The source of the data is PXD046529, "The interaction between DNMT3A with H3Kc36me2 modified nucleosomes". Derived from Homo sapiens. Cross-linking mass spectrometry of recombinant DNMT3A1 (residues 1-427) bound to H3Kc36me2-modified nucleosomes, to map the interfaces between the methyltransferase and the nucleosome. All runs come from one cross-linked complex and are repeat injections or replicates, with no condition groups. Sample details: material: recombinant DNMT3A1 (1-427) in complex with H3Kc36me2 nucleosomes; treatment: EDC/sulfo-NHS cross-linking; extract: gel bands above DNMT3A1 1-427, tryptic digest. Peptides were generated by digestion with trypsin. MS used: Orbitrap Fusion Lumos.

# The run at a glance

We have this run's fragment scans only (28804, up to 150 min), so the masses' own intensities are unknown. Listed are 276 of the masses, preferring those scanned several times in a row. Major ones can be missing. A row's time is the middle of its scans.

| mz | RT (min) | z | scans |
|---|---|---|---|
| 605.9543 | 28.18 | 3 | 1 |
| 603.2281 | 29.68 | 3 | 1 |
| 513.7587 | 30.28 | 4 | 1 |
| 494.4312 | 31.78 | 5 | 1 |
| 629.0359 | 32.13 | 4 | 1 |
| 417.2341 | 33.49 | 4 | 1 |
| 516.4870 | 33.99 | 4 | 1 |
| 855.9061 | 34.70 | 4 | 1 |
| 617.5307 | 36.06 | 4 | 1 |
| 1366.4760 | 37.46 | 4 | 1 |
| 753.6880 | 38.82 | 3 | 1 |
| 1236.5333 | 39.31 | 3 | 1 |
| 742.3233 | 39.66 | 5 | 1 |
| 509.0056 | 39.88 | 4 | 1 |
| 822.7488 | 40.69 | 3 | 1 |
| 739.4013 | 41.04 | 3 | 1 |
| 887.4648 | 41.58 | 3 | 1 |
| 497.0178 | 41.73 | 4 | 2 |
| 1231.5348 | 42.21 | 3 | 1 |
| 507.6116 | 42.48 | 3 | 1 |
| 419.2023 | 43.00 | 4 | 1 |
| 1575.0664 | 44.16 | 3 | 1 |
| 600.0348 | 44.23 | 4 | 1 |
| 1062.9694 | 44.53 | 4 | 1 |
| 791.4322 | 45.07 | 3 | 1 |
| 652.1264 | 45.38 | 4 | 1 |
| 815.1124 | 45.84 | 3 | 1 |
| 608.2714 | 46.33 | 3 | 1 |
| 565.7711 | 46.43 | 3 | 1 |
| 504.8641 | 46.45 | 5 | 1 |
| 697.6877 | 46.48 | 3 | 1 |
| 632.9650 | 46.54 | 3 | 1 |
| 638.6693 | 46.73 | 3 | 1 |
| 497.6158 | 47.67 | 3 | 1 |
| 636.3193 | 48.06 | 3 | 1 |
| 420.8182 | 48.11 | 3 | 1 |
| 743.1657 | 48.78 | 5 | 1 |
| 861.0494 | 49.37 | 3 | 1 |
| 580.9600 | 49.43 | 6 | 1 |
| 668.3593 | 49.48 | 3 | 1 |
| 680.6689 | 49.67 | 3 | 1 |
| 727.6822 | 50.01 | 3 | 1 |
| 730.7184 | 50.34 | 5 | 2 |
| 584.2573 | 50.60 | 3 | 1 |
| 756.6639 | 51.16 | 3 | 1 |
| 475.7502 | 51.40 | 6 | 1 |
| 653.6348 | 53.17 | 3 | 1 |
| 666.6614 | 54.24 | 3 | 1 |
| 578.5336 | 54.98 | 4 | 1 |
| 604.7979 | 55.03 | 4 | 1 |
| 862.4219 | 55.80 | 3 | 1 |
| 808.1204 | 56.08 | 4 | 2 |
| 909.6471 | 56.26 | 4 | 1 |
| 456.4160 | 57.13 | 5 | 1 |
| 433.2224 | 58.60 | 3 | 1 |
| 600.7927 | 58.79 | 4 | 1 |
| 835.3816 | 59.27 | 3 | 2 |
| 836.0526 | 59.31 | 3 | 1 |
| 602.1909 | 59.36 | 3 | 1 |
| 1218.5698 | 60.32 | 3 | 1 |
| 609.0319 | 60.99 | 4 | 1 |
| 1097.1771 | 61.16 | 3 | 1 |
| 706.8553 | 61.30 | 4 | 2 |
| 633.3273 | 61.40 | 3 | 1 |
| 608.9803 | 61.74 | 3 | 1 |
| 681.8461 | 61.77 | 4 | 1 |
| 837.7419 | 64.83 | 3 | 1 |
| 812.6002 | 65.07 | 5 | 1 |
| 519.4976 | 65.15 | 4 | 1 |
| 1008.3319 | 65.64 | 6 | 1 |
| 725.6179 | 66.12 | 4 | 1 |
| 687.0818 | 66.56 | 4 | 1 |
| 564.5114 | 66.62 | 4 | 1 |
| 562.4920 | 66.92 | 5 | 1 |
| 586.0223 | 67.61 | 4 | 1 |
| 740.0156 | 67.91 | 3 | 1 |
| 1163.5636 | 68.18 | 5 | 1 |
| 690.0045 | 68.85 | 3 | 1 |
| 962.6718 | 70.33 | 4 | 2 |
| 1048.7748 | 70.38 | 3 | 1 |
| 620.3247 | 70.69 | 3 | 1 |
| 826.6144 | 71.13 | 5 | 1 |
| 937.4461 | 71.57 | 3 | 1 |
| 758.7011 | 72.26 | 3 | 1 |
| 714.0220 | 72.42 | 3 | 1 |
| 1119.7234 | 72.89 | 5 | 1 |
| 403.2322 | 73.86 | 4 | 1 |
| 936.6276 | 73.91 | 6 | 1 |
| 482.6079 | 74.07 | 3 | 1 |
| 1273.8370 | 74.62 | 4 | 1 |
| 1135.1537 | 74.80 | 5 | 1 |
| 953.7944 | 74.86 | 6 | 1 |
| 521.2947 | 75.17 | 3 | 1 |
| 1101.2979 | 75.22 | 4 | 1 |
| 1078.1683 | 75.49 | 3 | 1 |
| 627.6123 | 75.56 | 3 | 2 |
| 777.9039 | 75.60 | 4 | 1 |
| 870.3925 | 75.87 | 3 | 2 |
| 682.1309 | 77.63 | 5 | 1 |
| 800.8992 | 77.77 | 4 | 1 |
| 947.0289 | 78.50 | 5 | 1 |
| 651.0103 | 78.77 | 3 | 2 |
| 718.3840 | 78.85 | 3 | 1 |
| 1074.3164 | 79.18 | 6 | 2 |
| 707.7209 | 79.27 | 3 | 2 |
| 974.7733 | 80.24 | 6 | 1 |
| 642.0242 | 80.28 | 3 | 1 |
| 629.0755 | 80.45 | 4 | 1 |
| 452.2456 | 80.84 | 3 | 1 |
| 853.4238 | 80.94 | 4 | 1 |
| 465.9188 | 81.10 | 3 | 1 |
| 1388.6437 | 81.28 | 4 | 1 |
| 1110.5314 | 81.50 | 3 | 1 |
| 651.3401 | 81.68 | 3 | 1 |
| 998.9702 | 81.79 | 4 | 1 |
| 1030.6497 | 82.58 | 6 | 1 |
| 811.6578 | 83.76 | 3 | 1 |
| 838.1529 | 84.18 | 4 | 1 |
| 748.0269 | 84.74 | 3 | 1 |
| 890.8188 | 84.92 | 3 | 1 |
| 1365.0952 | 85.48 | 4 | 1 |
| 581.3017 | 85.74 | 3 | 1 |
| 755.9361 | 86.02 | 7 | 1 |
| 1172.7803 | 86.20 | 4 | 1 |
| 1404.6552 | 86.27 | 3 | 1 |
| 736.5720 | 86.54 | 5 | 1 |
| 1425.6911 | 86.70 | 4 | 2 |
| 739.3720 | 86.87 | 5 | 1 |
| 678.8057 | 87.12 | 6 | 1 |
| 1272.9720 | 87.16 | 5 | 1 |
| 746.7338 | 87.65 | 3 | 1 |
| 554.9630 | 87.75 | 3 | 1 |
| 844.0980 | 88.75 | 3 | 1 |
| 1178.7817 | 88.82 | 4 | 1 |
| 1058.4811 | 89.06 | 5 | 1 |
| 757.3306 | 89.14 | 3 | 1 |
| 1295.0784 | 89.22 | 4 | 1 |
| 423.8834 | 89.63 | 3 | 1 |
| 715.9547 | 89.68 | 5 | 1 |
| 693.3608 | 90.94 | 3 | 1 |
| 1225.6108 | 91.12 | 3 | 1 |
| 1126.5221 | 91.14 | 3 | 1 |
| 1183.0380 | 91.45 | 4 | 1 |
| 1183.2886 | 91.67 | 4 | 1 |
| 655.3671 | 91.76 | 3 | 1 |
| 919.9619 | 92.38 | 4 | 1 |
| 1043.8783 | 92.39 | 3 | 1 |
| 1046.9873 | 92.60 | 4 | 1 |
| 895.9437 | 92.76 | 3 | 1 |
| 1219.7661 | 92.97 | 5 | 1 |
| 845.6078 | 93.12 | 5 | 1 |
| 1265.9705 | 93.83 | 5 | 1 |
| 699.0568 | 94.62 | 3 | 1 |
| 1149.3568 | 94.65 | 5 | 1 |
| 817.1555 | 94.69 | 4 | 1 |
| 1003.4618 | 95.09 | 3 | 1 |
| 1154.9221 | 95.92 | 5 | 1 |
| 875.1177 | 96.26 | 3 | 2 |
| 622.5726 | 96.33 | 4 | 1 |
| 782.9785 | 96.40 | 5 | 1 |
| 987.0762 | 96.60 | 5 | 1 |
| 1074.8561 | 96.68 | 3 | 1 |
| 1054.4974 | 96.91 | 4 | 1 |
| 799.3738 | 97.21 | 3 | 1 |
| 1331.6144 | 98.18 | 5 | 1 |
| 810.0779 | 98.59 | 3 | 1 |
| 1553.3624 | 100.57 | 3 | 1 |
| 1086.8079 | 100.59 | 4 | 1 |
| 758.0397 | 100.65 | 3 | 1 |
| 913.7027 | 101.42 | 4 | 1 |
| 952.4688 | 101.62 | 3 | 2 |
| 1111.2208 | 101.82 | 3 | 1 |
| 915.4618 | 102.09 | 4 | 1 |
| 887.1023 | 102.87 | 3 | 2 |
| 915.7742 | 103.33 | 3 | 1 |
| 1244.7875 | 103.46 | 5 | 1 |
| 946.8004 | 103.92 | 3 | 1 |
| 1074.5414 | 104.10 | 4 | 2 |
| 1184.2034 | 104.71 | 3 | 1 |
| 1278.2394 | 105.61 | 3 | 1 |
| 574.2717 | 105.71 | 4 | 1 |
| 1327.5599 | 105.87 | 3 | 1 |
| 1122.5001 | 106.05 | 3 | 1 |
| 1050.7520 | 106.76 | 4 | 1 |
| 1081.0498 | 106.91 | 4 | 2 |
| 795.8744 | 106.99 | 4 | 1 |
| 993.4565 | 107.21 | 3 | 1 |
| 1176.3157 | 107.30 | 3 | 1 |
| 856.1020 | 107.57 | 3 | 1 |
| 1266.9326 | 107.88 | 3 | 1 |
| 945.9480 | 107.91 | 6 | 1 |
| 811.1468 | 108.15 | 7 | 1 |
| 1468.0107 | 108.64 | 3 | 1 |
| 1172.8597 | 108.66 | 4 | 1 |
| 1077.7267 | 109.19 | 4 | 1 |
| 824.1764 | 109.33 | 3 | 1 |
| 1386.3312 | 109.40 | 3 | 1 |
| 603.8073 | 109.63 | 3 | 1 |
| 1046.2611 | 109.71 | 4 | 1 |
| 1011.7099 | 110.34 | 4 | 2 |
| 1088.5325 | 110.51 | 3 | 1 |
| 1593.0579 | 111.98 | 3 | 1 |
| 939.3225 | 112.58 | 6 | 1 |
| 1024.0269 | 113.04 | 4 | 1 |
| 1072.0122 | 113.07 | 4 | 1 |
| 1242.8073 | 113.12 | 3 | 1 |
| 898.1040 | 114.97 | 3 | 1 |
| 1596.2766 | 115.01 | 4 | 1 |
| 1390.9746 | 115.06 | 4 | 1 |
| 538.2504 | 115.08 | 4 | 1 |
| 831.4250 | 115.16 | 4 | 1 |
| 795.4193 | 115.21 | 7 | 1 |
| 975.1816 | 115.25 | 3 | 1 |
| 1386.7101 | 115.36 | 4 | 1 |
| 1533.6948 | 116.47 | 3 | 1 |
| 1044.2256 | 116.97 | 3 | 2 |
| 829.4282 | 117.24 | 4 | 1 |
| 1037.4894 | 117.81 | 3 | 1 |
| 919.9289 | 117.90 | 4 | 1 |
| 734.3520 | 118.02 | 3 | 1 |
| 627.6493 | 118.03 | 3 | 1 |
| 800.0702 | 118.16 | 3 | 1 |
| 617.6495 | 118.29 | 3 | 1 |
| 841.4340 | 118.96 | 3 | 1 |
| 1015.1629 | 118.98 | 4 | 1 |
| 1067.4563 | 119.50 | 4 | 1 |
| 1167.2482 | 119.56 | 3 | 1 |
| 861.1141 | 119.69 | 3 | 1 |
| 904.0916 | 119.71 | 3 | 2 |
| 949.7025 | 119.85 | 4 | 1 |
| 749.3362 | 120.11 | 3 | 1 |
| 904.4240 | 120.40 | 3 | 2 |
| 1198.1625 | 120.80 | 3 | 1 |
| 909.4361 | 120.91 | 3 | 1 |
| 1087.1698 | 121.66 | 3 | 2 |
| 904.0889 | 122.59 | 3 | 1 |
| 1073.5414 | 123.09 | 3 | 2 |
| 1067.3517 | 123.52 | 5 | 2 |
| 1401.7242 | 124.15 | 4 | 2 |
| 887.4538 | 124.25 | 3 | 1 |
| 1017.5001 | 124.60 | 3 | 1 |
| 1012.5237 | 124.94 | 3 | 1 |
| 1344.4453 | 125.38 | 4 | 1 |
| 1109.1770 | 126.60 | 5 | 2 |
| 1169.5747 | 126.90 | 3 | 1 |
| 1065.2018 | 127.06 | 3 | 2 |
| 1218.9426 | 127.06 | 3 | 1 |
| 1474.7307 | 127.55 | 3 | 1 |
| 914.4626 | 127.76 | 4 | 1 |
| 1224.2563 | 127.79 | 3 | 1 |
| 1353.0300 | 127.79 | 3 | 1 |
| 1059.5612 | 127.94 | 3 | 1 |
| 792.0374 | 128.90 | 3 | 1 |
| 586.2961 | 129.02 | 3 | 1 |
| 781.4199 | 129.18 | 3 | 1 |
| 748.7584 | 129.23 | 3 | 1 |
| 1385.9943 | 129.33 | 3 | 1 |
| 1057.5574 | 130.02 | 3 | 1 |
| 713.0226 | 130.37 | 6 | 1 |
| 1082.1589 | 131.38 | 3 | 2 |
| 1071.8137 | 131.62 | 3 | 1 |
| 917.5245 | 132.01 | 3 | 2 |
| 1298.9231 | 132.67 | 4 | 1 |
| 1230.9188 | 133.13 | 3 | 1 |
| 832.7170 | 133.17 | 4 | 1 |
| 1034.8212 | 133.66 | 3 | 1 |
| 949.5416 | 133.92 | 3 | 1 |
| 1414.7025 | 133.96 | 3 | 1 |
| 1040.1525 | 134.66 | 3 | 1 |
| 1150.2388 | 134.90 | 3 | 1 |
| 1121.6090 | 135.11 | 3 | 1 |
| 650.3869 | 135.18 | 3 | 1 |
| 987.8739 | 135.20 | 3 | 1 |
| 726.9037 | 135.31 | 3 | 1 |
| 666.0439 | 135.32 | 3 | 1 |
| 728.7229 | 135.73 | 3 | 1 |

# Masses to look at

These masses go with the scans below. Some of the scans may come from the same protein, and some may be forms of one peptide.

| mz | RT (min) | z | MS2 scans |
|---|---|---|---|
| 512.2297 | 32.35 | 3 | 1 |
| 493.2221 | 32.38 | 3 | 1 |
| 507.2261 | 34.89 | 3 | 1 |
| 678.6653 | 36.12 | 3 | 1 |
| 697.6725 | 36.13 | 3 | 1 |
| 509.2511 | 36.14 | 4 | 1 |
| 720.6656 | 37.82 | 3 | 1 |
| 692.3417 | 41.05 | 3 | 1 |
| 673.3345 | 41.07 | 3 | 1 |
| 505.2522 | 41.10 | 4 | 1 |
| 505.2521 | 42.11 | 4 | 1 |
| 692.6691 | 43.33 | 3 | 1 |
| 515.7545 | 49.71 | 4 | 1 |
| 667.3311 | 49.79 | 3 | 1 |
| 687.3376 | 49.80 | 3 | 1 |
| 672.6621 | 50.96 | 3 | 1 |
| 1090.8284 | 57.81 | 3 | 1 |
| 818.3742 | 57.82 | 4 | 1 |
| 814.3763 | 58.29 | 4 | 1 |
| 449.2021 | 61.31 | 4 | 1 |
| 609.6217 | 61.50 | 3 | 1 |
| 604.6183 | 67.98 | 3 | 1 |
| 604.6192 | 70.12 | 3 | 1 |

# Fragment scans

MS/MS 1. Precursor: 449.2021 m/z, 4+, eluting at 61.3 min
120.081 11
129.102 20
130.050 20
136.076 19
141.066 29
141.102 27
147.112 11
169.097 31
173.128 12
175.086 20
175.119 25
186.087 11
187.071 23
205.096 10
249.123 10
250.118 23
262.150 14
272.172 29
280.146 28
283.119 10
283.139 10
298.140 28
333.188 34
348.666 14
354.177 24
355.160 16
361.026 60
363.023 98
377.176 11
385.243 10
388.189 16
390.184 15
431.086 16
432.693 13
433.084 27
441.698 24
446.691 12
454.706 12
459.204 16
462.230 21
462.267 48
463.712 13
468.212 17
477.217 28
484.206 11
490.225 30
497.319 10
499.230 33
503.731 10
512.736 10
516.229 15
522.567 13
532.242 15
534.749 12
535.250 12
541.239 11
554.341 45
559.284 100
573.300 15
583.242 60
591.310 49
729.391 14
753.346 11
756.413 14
Proposed peptides: {"GGAPAEGEGAAETLPEASR with an aluminium ion in place of three protons (+23.958 Da) (unlocalised)": 0.90}
Protein: DNA (cytosine-5)-methyltransferase 3A (DNMT3A, Q9Y6K1)
Explained peaks:
y1	175.119
y2	262.150
y3	333.188
y4	462.230
y5	559.284
y5++	280.146
y8++	463.712
y9++	499.230
y10++	534.749
b3	186.087
b4	283.139
b5	354.177
y8-H2O++	454.706
y9-H2O++	490.225
int. PAE	298.140
int. PAEG	355.160
int. PAEGE	484.206
y10++ M+1	535.250

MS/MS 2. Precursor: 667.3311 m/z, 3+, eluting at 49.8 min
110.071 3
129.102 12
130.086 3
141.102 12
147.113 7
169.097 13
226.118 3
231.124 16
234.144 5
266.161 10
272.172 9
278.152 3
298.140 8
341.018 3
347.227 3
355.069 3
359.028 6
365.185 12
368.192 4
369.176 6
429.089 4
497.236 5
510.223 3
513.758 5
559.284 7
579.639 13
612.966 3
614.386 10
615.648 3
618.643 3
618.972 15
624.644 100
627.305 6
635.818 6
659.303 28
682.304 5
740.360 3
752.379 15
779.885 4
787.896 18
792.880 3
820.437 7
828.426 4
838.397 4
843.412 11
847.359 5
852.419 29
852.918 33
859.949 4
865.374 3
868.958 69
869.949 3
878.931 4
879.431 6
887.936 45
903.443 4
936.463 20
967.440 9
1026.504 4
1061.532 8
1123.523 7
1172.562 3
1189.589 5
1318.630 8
Proposed peptides: {"GAPAEAGKEQKE(-h2o)TNIESMK": 0.30, "GAPAEAGKEQKETNIE(-h2o)SMK": 0.30, "GAPAEAGKEQKET(-h2o)NIESMK": 0.20, "none of these": 0.20}
Protein: DNA (cytosine-5)-methyltransferase 3A (DNMT3A, Q9Y6K1)
Explained peaks under the best match:
y1	147.113
y2	278.152
y3	365.185
y9	1061.532
y10	1189.589
y11	1318.630
y13++	752.379
y14++	787.896
y15++	852.419
y16++	887.936
y17++	936.463
y17+++	624.644
b3	226.118
b6	497.236
y1-H2O	129.102
y1-NH3	130.086
y10-NH3	1172.562
y15-H2O++	843.412
y16-H2O++	878.931
y16-NH3++	879.431
b17-H2O++	852.918
int. PAE	298.140
int. QKE(-h2o)	368.192
int. APAE	369.176

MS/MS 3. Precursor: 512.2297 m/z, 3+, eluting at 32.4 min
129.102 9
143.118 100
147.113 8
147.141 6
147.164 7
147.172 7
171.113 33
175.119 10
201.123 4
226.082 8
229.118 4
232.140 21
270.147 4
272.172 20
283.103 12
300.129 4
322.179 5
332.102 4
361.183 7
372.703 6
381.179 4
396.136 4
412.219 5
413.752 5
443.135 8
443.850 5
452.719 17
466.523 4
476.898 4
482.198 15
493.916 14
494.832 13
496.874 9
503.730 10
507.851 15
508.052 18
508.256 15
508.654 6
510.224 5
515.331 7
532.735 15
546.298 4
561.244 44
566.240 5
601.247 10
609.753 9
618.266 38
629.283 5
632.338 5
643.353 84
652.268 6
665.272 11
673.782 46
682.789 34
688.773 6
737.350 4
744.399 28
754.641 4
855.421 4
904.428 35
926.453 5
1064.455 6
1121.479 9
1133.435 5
Proposed peptides: {"AVENGC(cam)C(cam)TPK(cam)EGR": 0.90}
Protein: DNA (cytosine-5)-methyltransferase 3A (DNMT3A, Q9Y6K1)
Explained peaks:
y1	175.119
y2	232.140
y3	361.183
y4	546.298
y5	643.353
y5++	322.179
y6	744.399
y6++	372.703
y7	904.428
y7++	452.719
y8	1064.455
y8++	532.735
y9	1121.479
y9++	561.244
y10++	618.266
y11++	682.789
b2	171.113
b11++	652.268
y10-NH3++	609.753
y11-H2O++	673.782
a2	143.118
int. VE-CO	201.123
int. VE	229.118
int. NGC(cam)	332.102
int. PK(cam)E	412.219

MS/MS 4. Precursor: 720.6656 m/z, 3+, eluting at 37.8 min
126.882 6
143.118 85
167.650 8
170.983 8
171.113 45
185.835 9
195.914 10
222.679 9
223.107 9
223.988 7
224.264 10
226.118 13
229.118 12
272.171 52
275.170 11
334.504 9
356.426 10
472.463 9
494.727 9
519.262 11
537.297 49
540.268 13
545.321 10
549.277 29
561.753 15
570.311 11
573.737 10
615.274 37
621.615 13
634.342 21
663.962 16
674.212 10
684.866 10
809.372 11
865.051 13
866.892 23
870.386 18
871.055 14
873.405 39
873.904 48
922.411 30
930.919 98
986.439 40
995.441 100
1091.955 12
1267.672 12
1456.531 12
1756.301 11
Against scan 3, the neutral mass is about 625.31 Da heavier. Shared peaks include scan 3's b2. Shifted by that mass, divided by the ion's charge: scan 3's y10++ to 930.919 (y18++ here), y11++ to 995.441 (y19++ here).
Proposed peptides: {"AVEN(deam)GC(cam)C(cam)TPKEGRGAPAEAGK": 0.75, "none of these": 0.25}
Protein: DNA (cytosine-5)-methyltransferase 3A (DNMT3A, Q9Y6K1), if the peptide is right
Explained peaks:
y3	275.170
y13	1267.672
y13++	634.342
y14++	684.866
y17++	873.405
y18++	930.919
y19++	995.441
y19+++	663.962
b2	171.113
y18-NH3++	922.411
y19-H2O++	986.439
b17-NH3++	870.386
a2	143.118
int. GAP	226.118
int. VE	229.118
y17++ M+1	873.904

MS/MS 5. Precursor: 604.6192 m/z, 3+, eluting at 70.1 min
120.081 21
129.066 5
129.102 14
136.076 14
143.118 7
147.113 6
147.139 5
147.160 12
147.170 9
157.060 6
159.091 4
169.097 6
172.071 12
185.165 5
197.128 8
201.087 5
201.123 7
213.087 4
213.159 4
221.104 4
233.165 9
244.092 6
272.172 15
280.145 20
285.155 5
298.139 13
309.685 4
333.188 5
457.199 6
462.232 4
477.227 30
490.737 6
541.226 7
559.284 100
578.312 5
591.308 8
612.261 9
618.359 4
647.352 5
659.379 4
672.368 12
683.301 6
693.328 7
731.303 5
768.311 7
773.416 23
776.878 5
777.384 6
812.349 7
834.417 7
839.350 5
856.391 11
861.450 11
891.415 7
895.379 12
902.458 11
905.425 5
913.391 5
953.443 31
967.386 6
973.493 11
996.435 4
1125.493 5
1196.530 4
Against scan 1, the neutral mass is about 18.06 Da heavier. Shared peaks include that scan's y3, y4, y5 and y5++.
Proposed peptides: {"(ac)-GGAPAEGEGAAETLPEASR": 0.85, "none of these": 0.15}
Protein: DNA (cytosine-5)-methyltransferase 3A (DNMT3A, Q9Y6K1)
Explained peaks:
y3	333.188
y4	462.232
y5	559.284
y5++	280.145
y6	672.368
y7	773.416
y8	902.458
y9	973.493
b2	157.060
b9	768.311
b10	839.350
a2	129.066
int. GEG	244.092
int. PAE	298.139
int. PAEGEG	541.226

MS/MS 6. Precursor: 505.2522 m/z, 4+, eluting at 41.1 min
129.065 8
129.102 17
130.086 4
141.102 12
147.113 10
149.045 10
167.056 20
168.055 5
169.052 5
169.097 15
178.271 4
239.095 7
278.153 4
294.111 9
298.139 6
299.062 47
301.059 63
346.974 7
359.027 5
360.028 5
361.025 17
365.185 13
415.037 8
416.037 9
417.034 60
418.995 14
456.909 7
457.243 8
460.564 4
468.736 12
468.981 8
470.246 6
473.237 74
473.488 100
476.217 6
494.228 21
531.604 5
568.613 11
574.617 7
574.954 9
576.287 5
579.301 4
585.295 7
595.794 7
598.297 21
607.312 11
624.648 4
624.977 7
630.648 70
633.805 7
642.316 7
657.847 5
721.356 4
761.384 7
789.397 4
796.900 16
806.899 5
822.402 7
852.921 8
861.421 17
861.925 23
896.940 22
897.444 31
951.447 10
Proposed peptides: {"GAPAEAGKEQKETNIESMK": 0.99}
Protein: DNA (cytosine-5)-methyltransferase 3A (DNMT3A, Q9Y6K1)
Explained peaks:
y1	147.113
y2	278.153
y3	365.185
y4	494.228
y5	607.312
y6	721.356
y7	822.402
y8	951.447
y13++	761.384
y14++	796.900
y14+++	531.604
y15++	861.421
y15+++	574.617
y16++	896.940
y16+++	598.297
y17+++	630.648
y17++++	473.237
b2	129.065
y1-H2O	129.102
y1-NH3	130.086
y4-H2O	476.217
y10-NH3++	595.794
b17-H2O++	861.925
int. PAE	298.139
y17++++ M+1	473.488
y15+++ M+1	574.954
y16++ M+1	897.444

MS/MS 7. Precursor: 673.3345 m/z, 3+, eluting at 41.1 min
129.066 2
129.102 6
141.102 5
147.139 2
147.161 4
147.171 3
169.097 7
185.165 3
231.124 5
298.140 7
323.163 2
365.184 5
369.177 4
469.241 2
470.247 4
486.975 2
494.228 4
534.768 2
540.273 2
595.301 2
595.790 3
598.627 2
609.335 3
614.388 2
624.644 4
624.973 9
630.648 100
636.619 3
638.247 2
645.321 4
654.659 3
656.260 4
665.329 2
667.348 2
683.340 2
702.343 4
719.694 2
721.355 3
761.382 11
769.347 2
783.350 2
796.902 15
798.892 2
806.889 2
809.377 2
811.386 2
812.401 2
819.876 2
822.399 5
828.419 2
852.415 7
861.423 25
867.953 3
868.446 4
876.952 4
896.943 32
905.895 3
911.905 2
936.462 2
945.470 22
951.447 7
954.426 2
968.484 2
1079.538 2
The same neutral mass as scan 6, at another charge and at about the same time. The peaks in common include scan 6's y6, y7, y8, y13++, y14++, y15++, y16++ and y17+++.
Proposed peptides: {"GAPAEAGKEQKETNIESMK": 0.99}
Protein: DNA (cytosine-5)-methyltransferase 3A (DNMT3A, Q9Y6K1)
Explained peaks:
y3	365.184
y4	494.228
y6	721.355
y7	822.399
y8	951.447
y9	1079.538
y9++	540.273
y13++	761.382
y14++	796.902
y15++	861.423
y16++	896.943
y17++	945.470
y17+++	630.648
b2	129.066
b9	811.386
y1-H2O	129.102
y10-H2O++	595.301
y10-NH3++	595.790
y15-H2O++	852.415
b8-NH3	665.329
int. PAE	298.140
int. APAE	369.177

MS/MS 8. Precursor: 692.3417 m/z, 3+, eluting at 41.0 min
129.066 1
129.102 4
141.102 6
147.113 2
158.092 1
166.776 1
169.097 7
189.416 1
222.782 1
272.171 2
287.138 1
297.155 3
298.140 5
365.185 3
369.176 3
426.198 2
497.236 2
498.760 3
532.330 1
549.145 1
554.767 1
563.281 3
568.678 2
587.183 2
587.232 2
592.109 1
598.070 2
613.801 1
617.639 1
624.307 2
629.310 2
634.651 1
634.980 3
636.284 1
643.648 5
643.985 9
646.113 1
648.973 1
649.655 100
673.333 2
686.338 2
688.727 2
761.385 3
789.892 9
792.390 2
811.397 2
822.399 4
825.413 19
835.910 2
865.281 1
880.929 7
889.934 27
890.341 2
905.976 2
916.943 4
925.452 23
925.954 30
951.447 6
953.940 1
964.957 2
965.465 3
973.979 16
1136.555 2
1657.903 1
Against scan 7, this peptide measures about 57.02 Da heavier. Recurring here: that scan's b2, b9, y3, y7 and y8. Shifted by that mass, divided by the ion's charge: that scan's y9 to 1136.555, y13++ to 789.892, y14++ to 825.413, y15++ to 889.934, y16++ to 925.452.
Proposed peptides: {"GAPAEAGKEQK(cam)ETNIESMK": 0.70, "none of these": 0.30}
Protein: DNA (cytosine-5)-methyltransferase 3A (DNMT3A, Q9Y6K1), if the peptide is right
Explained peaks:
y1	147.113
y3	365.185
y7	822.399
y8	951.447
y9	1136.555
y12++	761.385
y13++	789.892
y14++	825.413
y15++	889.934
y16++	925.452
y17++	973.979
y17+++	649.655
y18+++	673.333
b2	129.066
b4	297.155
b5	426.198
b6	497.236
b9	811.397
b18++	964.957
y1-H2O	129.102
y10-NH3++	624.307
y15-H2O++	880.929
y16-NH3++	916.943
y17-NH3++	965.465
parent-H2O+++	686.338
int. PAE	298.140
int. APAE	369.176
y16++ M+1	925.954

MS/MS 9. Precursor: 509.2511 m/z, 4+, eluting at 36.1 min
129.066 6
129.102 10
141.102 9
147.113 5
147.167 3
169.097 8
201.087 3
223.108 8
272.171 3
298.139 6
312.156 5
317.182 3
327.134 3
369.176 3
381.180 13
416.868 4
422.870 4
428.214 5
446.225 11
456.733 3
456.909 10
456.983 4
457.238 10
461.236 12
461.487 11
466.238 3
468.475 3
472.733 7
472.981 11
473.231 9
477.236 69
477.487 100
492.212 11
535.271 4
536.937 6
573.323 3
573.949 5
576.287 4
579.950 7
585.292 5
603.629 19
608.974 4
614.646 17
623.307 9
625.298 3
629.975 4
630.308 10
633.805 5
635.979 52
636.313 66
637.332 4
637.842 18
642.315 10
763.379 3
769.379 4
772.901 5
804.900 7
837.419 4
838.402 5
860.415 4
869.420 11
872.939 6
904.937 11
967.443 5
Relative to scan 7, the neutral mass is about 15.99 Da heavier. The peaks in common include scan 7's b2. Shifted by that mass, divided by the ion's charge: scan 7's y3 to 381.180, y7 to 838.402, y8 to 967.443, y13++ to 769.379, y14++ to 804.900.
Proposed peptides: {"GAPAEAGKEQKETNIESM(ox)K": 0.99}
Protein: DNA (cytosine-5)-methyltransferase 3A (DNMT3A, Q9Y6K1)
Explained peaks:
y1	147.113
y3	381.180
y5	623.307
y5++	312.156
y6++	369.176
y7	838.402
y8	967.443
y13++	769.379
y14++	804.900
y14+++	536.937
y15++	869.420
y15+++	579.950
y16++	904.937
y16+++	603.629
y17+++	635.979
y17++++	477.236
b2	129.066
y1-H2O	129.102
y3-CH4SO	317.182
y4-CH4SO	446.225
y4-H2O	492.212
y14-CH4SO++	772.901
y15-CH4SO++	837.419
y15-H2O++	860.415
y16-CH4SO++	872.939
int. PAE	298.139
y17++++ M+1	477.487
y17+++ M+1	636.313

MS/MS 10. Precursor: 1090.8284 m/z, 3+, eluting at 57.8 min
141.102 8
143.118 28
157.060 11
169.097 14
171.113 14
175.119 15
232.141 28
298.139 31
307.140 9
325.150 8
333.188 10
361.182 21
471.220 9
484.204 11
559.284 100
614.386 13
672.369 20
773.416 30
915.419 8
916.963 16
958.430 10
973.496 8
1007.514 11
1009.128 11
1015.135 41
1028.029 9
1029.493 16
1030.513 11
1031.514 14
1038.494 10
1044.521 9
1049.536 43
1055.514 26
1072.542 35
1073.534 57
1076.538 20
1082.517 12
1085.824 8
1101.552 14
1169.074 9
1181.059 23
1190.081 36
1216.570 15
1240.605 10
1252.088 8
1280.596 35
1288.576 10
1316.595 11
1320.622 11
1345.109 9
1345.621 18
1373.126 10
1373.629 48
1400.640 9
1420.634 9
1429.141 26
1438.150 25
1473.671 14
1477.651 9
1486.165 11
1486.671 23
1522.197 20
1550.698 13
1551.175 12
Proposed peptides: {"(ac)-GGAPAEGEGAAETLPEASRAVENGC(cam)C(cam)TPKEGR": 0.25, "none of these": 0.75}
Protein: DNA (cytosine-5)-methyltransferase 3A (DNMT3A, Q9Y6K1), if the peptide is right
Explained peaks:
y1	175.119
y2	232.141
y3	361.182
y13	1477.651
y21++	1181.059
y22++	1216.570
y23++	1252.088
y24++	1280.596
y25++	1345.109
y26++	1373.629
y27++	1438.150
y28++	1473.671
y29++	1522.197
y29+++	1015.135
b2	157.060
b4	325.150
b17	1550.698
y27-H2O++	1429.141
b4-H2O	307.140
int. PAE	298.139
int. PAEGE	484.204
y25++ M+1	1345.621

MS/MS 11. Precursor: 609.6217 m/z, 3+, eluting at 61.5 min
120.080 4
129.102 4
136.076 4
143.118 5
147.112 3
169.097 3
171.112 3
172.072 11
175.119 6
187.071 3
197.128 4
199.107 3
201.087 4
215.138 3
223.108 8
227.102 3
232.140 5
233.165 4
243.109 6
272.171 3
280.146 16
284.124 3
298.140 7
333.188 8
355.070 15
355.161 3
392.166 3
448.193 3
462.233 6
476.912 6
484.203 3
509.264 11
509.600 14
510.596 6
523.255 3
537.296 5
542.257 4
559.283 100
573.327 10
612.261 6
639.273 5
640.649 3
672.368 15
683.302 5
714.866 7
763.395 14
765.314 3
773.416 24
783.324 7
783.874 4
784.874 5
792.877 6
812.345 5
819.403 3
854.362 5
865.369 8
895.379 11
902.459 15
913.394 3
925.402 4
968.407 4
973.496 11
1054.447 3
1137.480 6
Against scan 5, the neutral mass is about 15.01 Da heavier. The peaks in common include scan 5's y3, y4, y5, y5++, y6, y7, y8 and y9. Shifted by that mass: that scan's b2 to 172.072, b9 to 783.324, b10 to 854.362.
Proposed peptides: {"(cam)-GGAPAEGEGAAETLPEASR": 0.70, "none of these": 0.30}
Protein: DNA (cytosine-5)-methyltransferase 3A (DNMT3A, Q9Y6K1), if the peptide is right
Explained peaks:
y1	175.119
y3	333.188
y4	462.233
y5	559.283
y5++	280.146
y6	672.368
y7	773.416
y8	902.459
y9	973.496
y16++	792.877
b2	172.072
b3	243.109
b9	783.324
b10	854.362
b11	925.402
b12	1054.447
y4-NH3++	223.108
y5-NH3	542.257
y16-H2O++	783.874
b9-H2O	765.314
b13-H2O	1137.480
int. AP	169.097
int. EG	187.071
int. TL-H2O	197.128
int. PE-CO	199.107
int. AE	201.087
int. TL	215.138
int. PE	227.102
int. PAE	298.140
int. PAEG	355.161
int. PAEGE	484.203

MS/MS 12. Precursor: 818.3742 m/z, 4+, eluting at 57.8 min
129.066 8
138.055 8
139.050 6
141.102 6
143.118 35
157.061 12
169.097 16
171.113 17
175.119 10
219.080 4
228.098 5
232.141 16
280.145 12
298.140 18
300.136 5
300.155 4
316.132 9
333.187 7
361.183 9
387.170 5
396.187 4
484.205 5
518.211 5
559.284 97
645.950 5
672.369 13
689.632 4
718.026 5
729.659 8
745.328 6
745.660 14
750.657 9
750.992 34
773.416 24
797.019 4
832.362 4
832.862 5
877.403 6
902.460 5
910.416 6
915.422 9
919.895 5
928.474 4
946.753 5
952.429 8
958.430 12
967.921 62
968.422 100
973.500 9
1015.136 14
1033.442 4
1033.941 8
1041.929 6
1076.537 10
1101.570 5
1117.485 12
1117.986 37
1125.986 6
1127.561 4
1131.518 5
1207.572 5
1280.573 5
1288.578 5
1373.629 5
Proposed peptides: {"(ac)-GGAPAEGEGAAETLPEASRAVENGC(cam)C(cam)TPKEGR": 0.35, "none of these": 0.65}
Protein: DNA (cytosine-5)-methyltransferase 3A (DNMT3A, Q9Y6K1), if the peptide is right
Explained peaks:
y1	175.119
y2	232.141
y3	361.183
y26++	1373.629
y29+++	1015.136
b2	157.061
b3	228.098
b5	396.187
y17-NH3++	952.429
y22-H2O++	1207.572
b2-H2O	139.050
a2	129.066

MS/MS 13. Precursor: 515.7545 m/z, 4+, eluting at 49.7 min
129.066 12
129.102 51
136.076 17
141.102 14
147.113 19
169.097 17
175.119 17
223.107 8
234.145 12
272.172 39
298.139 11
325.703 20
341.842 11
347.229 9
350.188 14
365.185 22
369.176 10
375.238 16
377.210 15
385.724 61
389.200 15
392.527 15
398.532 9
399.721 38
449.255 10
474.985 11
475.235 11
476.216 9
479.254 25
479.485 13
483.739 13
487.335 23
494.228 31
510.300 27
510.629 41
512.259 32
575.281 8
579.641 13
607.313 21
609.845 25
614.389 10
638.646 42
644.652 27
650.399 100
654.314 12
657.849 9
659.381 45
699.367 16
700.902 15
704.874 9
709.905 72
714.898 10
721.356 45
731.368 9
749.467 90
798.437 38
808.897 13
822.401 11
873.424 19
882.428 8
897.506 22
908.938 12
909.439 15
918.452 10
Proposed peptides: {"GAPAEAGKEQK(ac)ETNIESMK": 0.20, "GAPAEAGK(ac)EQKETNIESMK": 0.15, "none of these": 0.65}
Protein: DNA (cytosine-5)-methyltransferase 3A (DNMT3A, Q9Y6K1), if the peptide is right
Explained peaks under the best match:
y1	147.113
y3	365.185
y4	494.228
y5	607.313
y6	721.356
y7	822.401
y15++	882.428
y17+++	644.652
y17++++	483.739
b2	129.066
y1-H2O	129.102
y4-H2O	476.216
y14-H2O++	808.897
y15-H2O++	873.424
y16-H2O++	908.938
y16-NH3++	909.439
int. PAE	298.139
int. APAE	369.176

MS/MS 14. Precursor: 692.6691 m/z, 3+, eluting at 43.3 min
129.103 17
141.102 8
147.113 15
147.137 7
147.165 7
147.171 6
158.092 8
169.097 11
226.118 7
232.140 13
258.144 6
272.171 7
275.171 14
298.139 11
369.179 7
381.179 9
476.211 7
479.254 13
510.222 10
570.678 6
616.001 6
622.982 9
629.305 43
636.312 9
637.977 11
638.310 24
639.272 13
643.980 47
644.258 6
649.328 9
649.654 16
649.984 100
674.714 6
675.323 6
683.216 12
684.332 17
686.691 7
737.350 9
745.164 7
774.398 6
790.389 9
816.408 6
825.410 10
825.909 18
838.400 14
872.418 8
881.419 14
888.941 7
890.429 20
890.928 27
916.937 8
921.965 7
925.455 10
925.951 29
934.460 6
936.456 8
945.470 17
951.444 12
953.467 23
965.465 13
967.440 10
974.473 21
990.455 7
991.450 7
Proposed peptides: {"GAPAEAGK(ac)EQKETNIESM(ox)K": 0.45, "GAPAEAGKEQK(ac)ETNIESM(ox)K": 0.40}
Protein: DNA (cytosine-5)-methyltransferase 3A (DNMT3A, Q9Y6K1)
Explained peaks under the best match:
y1	147.113
y3	381.179
y4	510.222
y6	737.350
y6++	369.179
y7	838.400
y8	967.440
y13++	790.389
y14++	825.909
y15++	890.429
y16++	925.951
y17++	974.473
y17+++	649.984
b3	226.118
b18++	965.465
y1-H2O	129.103
y7-CH4SO	774.398
y15-H2O++	881.419
y16-H2O++	916.937
int. PAE	298.139
y15++ M+1	890.928

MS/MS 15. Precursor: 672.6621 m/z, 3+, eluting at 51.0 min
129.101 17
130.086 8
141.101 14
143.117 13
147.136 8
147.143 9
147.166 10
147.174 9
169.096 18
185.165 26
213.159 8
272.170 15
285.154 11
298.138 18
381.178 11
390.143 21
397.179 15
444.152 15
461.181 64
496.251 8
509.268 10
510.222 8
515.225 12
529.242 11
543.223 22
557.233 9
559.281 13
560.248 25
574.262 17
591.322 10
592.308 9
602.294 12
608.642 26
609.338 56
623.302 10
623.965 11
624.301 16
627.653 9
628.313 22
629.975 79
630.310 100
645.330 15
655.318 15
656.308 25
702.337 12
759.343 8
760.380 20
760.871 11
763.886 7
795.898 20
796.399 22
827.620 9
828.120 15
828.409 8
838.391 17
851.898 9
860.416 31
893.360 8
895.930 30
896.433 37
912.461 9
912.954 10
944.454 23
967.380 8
Proposed peptides: {"GAPAEAGKEQKE(-h2o)TNIESM(ox)K": 0.40, "GAPAEAGKE(-h2o)QKETNIESM(ox)K": 0.40, "none of these": 0.20}
Protein: DNA (cytosine-5)-methyltransferase 3A (DNMT3A, Q9Y6K1), if the peptide is right
Explained peaks under the best match:
y3	381.178
y4	510.222
y5	623.302
y7	838.391
y13++	760.380
y14++	795.898
y15++	860.416
y16++	895.930
y17++	944.454
y17+++	629.975
y1-H2O	129.101
y1-NH3	130.086
y15-CH4SO++	828.409
y15-NH3++	851.898
y17-CH4SO++	912.461
y17+++ M+1	630.310
y14++ M+1	796.399
y16++ M+1	896.433

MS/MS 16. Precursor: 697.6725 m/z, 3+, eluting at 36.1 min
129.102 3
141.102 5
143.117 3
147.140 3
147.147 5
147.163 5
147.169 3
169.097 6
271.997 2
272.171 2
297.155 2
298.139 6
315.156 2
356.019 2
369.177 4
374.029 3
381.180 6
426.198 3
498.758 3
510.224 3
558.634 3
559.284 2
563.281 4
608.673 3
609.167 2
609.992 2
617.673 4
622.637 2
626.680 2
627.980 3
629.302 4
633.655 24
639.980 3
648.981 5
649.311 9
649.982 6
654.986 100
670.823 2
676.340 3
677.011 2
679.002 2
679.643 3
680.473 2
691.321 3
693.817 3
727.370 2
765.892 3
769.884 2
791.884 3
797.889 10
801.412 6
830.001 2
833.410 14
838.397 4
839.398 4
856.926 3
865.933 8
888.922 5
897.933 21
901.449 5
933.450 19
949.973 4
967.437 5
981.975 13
Proposed peptides: {"GAPAEAGKEQK(cam)ETNIESM(ox)K": 0.30, "GAPAEAGK(cam)EQKETNIESM(ox)K": 0.30, "GAPAEAGKE(cam)QKETNIESM(ox)K": 0.10, "none of these": 0.30}
Protein: DNA (cytosine-5)-methyltransferase 3A (DNMT3A, Q9Y6K1), if the peptide is right
Explained peaks under the best match:
y3	381.180
y4	510.224
y6++	369.177
y7	838.397
y8	967.437
y13++	797.889
y14++	833.410
y15++	897.933
y16++	933.450
y16+++	622.637
y17++	981.975
y17+++	654.986
b4	297.155
b5	426.198
y1-H2O	129.102
y13-CH4SO++	765.892
y14-CH4SO++	801.412
y15-CH4SO++	865.933
y15-H2O++	888.922
y16-CH4SO++	901.449
y17-CH4SO++	949.973
parent-CH4SO+++	676.340
int. PAE	298.139
y7 M+1	839.398

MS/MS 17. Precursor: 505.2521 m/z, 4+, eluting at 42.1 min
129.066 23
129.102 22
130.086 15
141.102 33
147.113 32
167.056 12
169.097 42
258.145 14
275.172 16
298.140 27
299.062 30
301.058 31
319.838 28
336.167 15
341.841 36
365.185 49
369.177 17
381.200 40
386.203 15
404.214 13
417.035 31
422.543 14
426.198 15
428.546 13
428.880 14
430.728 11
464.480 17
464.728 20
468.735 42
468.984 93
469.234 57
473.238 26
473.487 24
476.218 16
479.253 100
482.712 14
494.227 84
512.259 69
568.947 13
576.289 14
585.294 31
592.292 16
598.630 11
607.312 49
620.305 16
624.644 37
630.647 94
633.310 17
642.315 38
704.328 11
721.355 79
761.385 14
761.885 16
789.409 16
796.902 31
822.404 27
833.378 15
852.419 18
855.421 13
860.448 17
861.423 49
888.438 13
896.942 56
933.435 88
Same precursor as scan 6. The peaks in common include that scan's y6, y7, y13++, y14++, y15++, y16++, y17+++ and y17++++.
Proposed peptides: {"GAPAEAGKEQKETNIESMK": 0.99}
Protein: DNA (cytosine-5)-methyltransferase 3A (DNMT3A, Q9Y6K1)
Explained peaks:
y1	147.113
y3	365.185
y4	494.227
y5	607.312
y6	721.355
y7	822.404
y13++	761.385
y14++	796.902
y15++	861.423
y16++	896.942
y17+++	630.647
y17++++	473.238
b2	129.066
b5	426.198
y1-H2O	129.102
y1-NH3	130.086
y4-H2O	476.218
y6-NH3	704.328
y8-H2O	933.435
y15-H2O++	852.419
int. PAE	298.140
int. APAE	369.177
int. KEQ	386.203
y17++++ M+1	473.487
y13++ M+1	761.885

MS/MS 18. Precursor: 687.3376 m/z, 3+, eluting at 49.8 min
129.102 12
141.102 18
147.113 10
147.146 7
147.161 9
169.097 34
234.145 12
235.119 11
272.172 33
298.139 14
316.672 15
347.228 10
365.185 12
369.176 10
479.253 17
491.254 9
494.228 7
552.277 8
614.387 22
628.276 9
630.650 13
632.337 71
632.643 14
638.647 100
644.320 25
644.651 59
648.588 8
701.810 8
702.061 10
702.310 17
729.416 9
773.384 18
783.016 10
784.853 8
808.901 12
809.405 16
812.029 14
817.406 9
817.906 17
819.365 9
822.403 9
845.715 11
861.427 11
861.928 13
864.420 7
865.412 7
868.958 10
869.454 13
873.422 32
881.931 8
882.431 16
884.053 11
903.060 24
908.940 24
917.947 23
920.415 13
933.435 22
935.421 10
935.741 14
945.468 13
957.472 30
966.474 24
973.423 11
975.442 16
Proposed peptides: {"GAPAEAGKEQK(ac)ETNIESMK": 0.25, "GAPAEAGK(ac)EQKETNIESMK": 0.15, "none of these": 0.60}
Protein: DNA (cytosine-5)-methyltransferase 3A (DNMT3A, Q9Y6K1), if the peptide is right
Explained peaks under the best match:
y1	147.113
y3	365.185
y4	494.228
y7	822.403
y14++	817.906
y15++	882.431
y16++	917.947
y17++	966.474
y17+++	644.651
y1-H2O	129.102
y8-H2O	933.435
y9-H2O++	552.277
y13-H2O++	773.384
y14-H2O++	808.901
y15-H2O++	873.422
y16-H2O++	908.940
y17-H2O++	957.472
int. PAE	298.139
int. APAE	369.176
y14-H2O++ M+1	809.405

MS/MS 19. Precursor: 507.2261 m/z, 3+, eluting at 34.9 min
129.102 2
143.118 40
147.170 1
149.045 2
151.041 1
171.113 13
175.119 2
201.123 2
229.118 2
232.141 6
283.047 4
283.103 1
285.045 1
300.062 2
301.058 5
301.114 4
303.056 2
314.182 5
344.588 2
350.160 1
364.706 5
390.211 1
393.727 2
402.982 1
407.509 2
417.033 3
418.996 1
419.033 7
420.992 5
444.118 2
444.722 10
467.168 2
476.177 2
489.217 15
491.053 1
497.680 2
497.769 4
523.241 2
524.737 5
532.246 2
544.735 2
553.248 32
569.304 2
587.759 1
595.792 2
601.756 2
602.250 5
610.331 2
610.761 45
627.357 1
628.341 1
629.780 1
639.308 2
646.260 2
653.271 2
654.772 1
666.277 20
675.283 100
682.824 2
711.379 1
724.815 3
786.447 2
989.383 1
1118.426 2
Proposed peptides: no peptide assigned

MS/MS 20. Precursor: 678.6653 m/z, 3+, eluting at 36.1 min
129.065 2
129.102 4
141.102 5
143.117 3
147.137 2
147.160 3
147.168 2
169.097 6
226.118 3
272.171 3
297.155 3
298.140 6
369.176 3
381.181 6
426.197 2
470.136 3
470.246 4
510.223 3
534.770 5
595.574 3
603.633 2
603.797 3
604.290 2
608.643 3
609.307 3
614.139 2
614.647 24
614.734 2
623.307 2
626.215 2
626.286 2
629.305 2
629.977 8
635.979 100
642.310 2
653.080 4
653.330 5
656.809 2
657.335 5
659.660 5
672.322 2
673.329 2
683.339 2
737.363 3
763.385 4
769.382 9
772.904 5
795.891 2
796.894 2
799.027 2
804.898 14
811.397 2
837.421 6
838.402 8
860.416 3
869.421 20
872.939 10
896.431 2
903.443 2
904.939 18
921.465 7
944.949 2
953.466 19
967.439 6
Same neutral mass as scan 9, in a different charge state and at about the same time. Recurring here: scan 9's y6++, y7, y8, y13++, y14++, y15++, y16++ and y17+++.
Proposed peptides: {"GAPAEAGKEQKETNIESM(ox)K": 0.99}
Protein: DNA (cytosine-5)-methyltransferase 3A (DNMT3A, Q9Y6K1)
Explained peaks:
y3	381.181
y4	510.223
y5	623.307
y6++	369.176
y7	838.402
y8	967.439
y13++	769.382
y14++	804.898
y15++	869.421
y16++	904.939
y17++	953.466
y17+++	635.979
y18+++	659.660
b2	129.065
b3	226.118
b4	297.155
b5	426.197
b9	811.397
y1-H2O	129.102
y8-CH4SO	903.443
y14-CH4SO++	772.904
y14-H2O++	795.891
y15-CH4SO++	837.421
y15-H2O++	860.416
y16-CH4SO++	872.939
y16-NH3++	896.431
y17-CH4SO++	921.465
y17-NH3++	944.949
parent-CH4SO+++	657.335
int. PAE	298.140

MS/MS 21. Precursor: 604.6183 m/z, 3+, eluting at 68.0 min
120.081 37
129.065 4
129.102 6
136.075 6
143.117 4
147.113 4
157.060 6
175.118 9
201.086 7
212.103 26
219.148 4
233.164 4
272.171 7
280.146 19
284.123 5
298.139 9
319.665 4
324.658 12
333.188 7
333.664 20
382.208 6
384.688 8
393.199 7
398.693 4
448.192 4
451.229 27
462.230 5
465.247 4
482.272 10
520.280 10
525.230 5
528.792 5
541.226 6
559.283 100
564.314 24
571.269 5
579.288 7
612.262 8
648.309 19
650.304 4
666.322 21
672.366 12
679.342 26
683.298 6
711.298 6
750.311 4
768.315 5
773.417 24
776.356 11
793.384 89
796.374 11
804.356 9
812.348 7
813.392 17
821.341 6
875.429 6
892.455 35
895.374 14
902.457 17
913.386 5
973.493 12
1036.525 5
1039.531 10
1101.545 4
Same precursor as scan 5, but 2 min earlier. The peaks in common include that scan's y3, y4, y5, y5++, y6, y7, y8 and y9.
Proposed peptides: {"(ac)-GGAPAEGEGAAETLPEASR": 0.80, "none of these": 0.20}
Protein: DNA (cytosine-5)-methyltransferase 3A (DNMT3A, Q9Y6K1), if the peptide is right
Explained peaks:
y1	175.118
y3	333.188
y4	462.230
y5	559.283
y5++	280.146
y6	672.366
y7	773.417
y8	902.457
y9	973.493
y11	1101.545
b2	157.060
b6	525.230
b8	711.298
b9	768.315
b9-H2O	750.311
b10-H2O	821.341
a2	129.065
a8	683.298
int. PAE	298.139
int. PAEGEG	541.226

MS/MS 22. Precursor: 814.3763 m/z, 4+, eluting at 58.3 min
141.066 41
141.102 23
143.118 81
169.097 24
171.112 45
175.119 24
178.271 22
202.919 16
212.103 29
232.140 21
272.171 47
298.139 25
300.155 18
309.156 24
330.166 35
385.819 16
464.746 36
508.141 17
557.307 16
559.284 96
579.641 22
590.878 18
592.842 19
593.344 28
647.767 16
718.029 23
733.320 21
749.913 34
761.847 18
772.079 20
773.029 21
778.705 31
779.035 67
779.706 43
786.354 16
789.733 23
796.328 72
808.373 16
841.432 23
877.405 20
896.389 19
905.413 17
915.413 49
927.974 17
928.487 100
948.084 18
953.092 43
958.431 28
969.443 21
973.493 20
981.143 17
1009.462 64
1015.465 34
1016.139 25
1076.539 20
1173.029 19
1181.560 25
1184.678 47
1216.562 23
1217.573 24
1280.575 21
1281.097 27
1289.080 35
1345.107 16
Proposed peptides: {"(+26)-GGAPAEGEGAAETLPEASRAVENGC(cam)C(cam)TPKEGR": 0.40, "none of these": 0.60}
Protein: DNA (cytosine-5)-methyltransferase 3A (DNMT3A, Q9Y6K1), if the peptide is right
Explained peaks:
y1	175.119
y2	232.140
y18++	1009.462
y22++	1216.562
y25++	1345.107
b2	141.066
b3	212.103
b4	309.156
y14-H2O++	808.373

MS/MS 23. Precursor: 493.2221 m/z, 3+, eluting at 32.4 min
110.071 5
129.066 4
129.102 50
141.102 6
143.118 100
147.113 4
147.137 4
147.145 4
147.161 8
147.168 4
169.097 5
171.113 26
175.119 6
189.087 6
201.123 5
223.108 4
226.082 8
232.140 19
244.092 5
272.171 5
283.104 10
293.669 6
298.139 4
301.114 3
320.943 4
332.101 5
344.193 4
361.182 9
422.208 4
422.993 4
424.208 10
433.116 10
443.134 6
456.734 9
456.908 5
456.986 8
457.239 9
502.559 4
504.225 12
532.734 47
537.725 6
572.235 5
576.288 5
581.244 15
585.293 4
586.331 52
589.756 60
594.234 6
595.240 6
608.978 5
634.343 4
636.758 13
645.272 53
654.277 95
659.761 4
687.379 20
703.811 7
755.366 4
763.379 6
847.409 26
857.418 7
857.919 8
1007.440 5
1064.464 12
Against scan 3, this peptide measures about 57.02 Da lighter. The peaks in common include that scan's b2, y1, y2 and y3. Moved by the same mass, divided by the ion's charge: that scan's y5 to 586.331, y5++ to 293.669, y6 to 687.379, y6++ to 344.193, y7 to 847.409.
Proposed peptides: {"AVENGC(cam)C(cam)TPKEGR": 0.99}
Protein: DNA (cytosine-5)-methyltransferase 3A (DNMT3A, Q9Y6K1)
Explained peaks:
y1	175.119
y2	232.140
y3	361.182
y5	586.331
y5++	293.669
y6	687.379
y6++	344.193
y7	847.409
y7++	424.208
y8	1007.440
y8++	504.225
y9	1064.464
y9++	532.734
y10++	589.756
y11++	654.277
y12++	703.811
b2	171.113
y10-NH3++	581.244
y11-H2O++	645.272
a2	143.118
int. EN-H2O	226.082
int. EN	244.092
int. ENG-H2O	283.104
int. ENG	301.114
int. NGC(cam)	332.101

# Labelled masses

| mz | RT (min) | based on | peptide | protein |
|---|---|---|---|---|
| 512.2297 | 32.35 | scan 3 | AVENGC(cam)C(cam)TPK(cam)EGR | DNMT3A |
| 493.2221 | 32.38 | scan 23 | AVENGC(cam)C(cam)TPKEGR | DNMT3A |
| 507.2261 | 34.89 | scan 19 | unlabelled | - |
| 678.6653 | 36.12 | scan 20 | GAPAEAGKEQKETNIESM(ox)K | DNMT3A |
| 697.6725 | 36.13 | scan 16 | GAPAEAGKEQK(cam)ETNIESM(ox)K (only a guess) | DNMT3A, if the peptide is right |
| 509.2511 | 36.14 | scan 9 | GAPAEAGKEQKETNIESM(ox)K | DNMT3A |
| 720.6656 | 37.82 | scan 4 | AVEN(deam)GC(cam)C(cam)TPKEGRGAPAEAGK (uncertain) | DNMT3A, if the peptide is right |
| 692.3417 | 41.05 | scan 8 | GAPAEAGKEQK(cam)ETNIESMK (uncertain) | DNMT3A, if the peptide is right |
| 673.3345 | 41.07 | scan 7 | GAPAEAGKEQKETNIESMK | DNMT3A |
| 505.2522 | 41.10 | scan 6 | GAPAEAGKEQKETNIESMK | DNMT3A |
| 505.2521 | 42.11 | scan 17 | GAPAEAGKEQKETNIESMK | DNMT3A |
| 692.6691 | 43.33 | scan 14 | GAPAEAGK(ac)EQKETNIESM(ox)K (site uncertain) | DNMT3A |
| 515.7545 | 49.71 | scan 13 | GAPAEAGKEQK(ac)ETNIESMK (only a guess) | DNMT3A, if the peptide is right |
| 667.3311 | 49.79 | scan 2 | GAPAEAGKEQKE(-h2o)TNIESMK (site uncertain) | DNMT3A |
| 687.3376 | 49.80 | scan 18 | GAPAEAGKEQK(ac)ETNIESMK (only a guess) | DNMT3A, if the peptide is right |
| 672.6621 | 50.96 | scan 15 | GAPAEAGKEQKE(-h2o)TNIESM(ox)K (only a guess) | DNMT3A, if the peptide is right |
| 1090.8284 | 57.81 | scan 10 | (ac)-GGAPAEGEGAAETLPEASRAVENGC(cam)C(cam)TPKEGR (only a guess) | DNMT3A, if the peptide is right |
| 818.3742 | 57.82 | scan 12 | (ac)-GGAPAEGEGAAETLPEASRAVENGC(cam)C(cam)TPKEGR (only a guess) | DNMT3A, if the peptide is right |
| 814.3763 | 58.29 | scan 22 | (+26)-GGAPAEGEGAAETLPEASRAVENGC(cam)C(cam)TPKEGR (only a guess) | DNMT3A, if the peptide is right |
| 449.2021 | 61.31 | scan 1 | GGAPAEGEGAAETLPEASR + an aluminium ion in place of three protons (+23.958 Da) (site open) | DNMT3A |
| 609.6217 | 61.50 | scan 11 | (cam)-GGAPAEGEGAAETLPEASR (uncertain) | DNMT3A, if the peptide is right |
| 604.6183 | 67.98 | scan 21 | (ac)-GGAPAEGEGAAETLPEASR (uncertain) | DNMT3A, if the peptide is right |
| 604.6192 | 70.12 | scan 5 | (ac)-GGAPAEGEGAAETLPEASR | DNMT3A |

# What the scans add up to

- Scans 1, 2, 3, 5, 6, 7, 9, 14, 17, 20 and 23: 3 peptides of DNA (cytosine-5)-methyltransferase 3A (DNMT3A, Q9Y6K1). These scans cover residues 112-162 of its 912 residues. Scans 4, 8, 10, 11, 12, 13, 15, 16, 18, 21 and 22 may belong here too.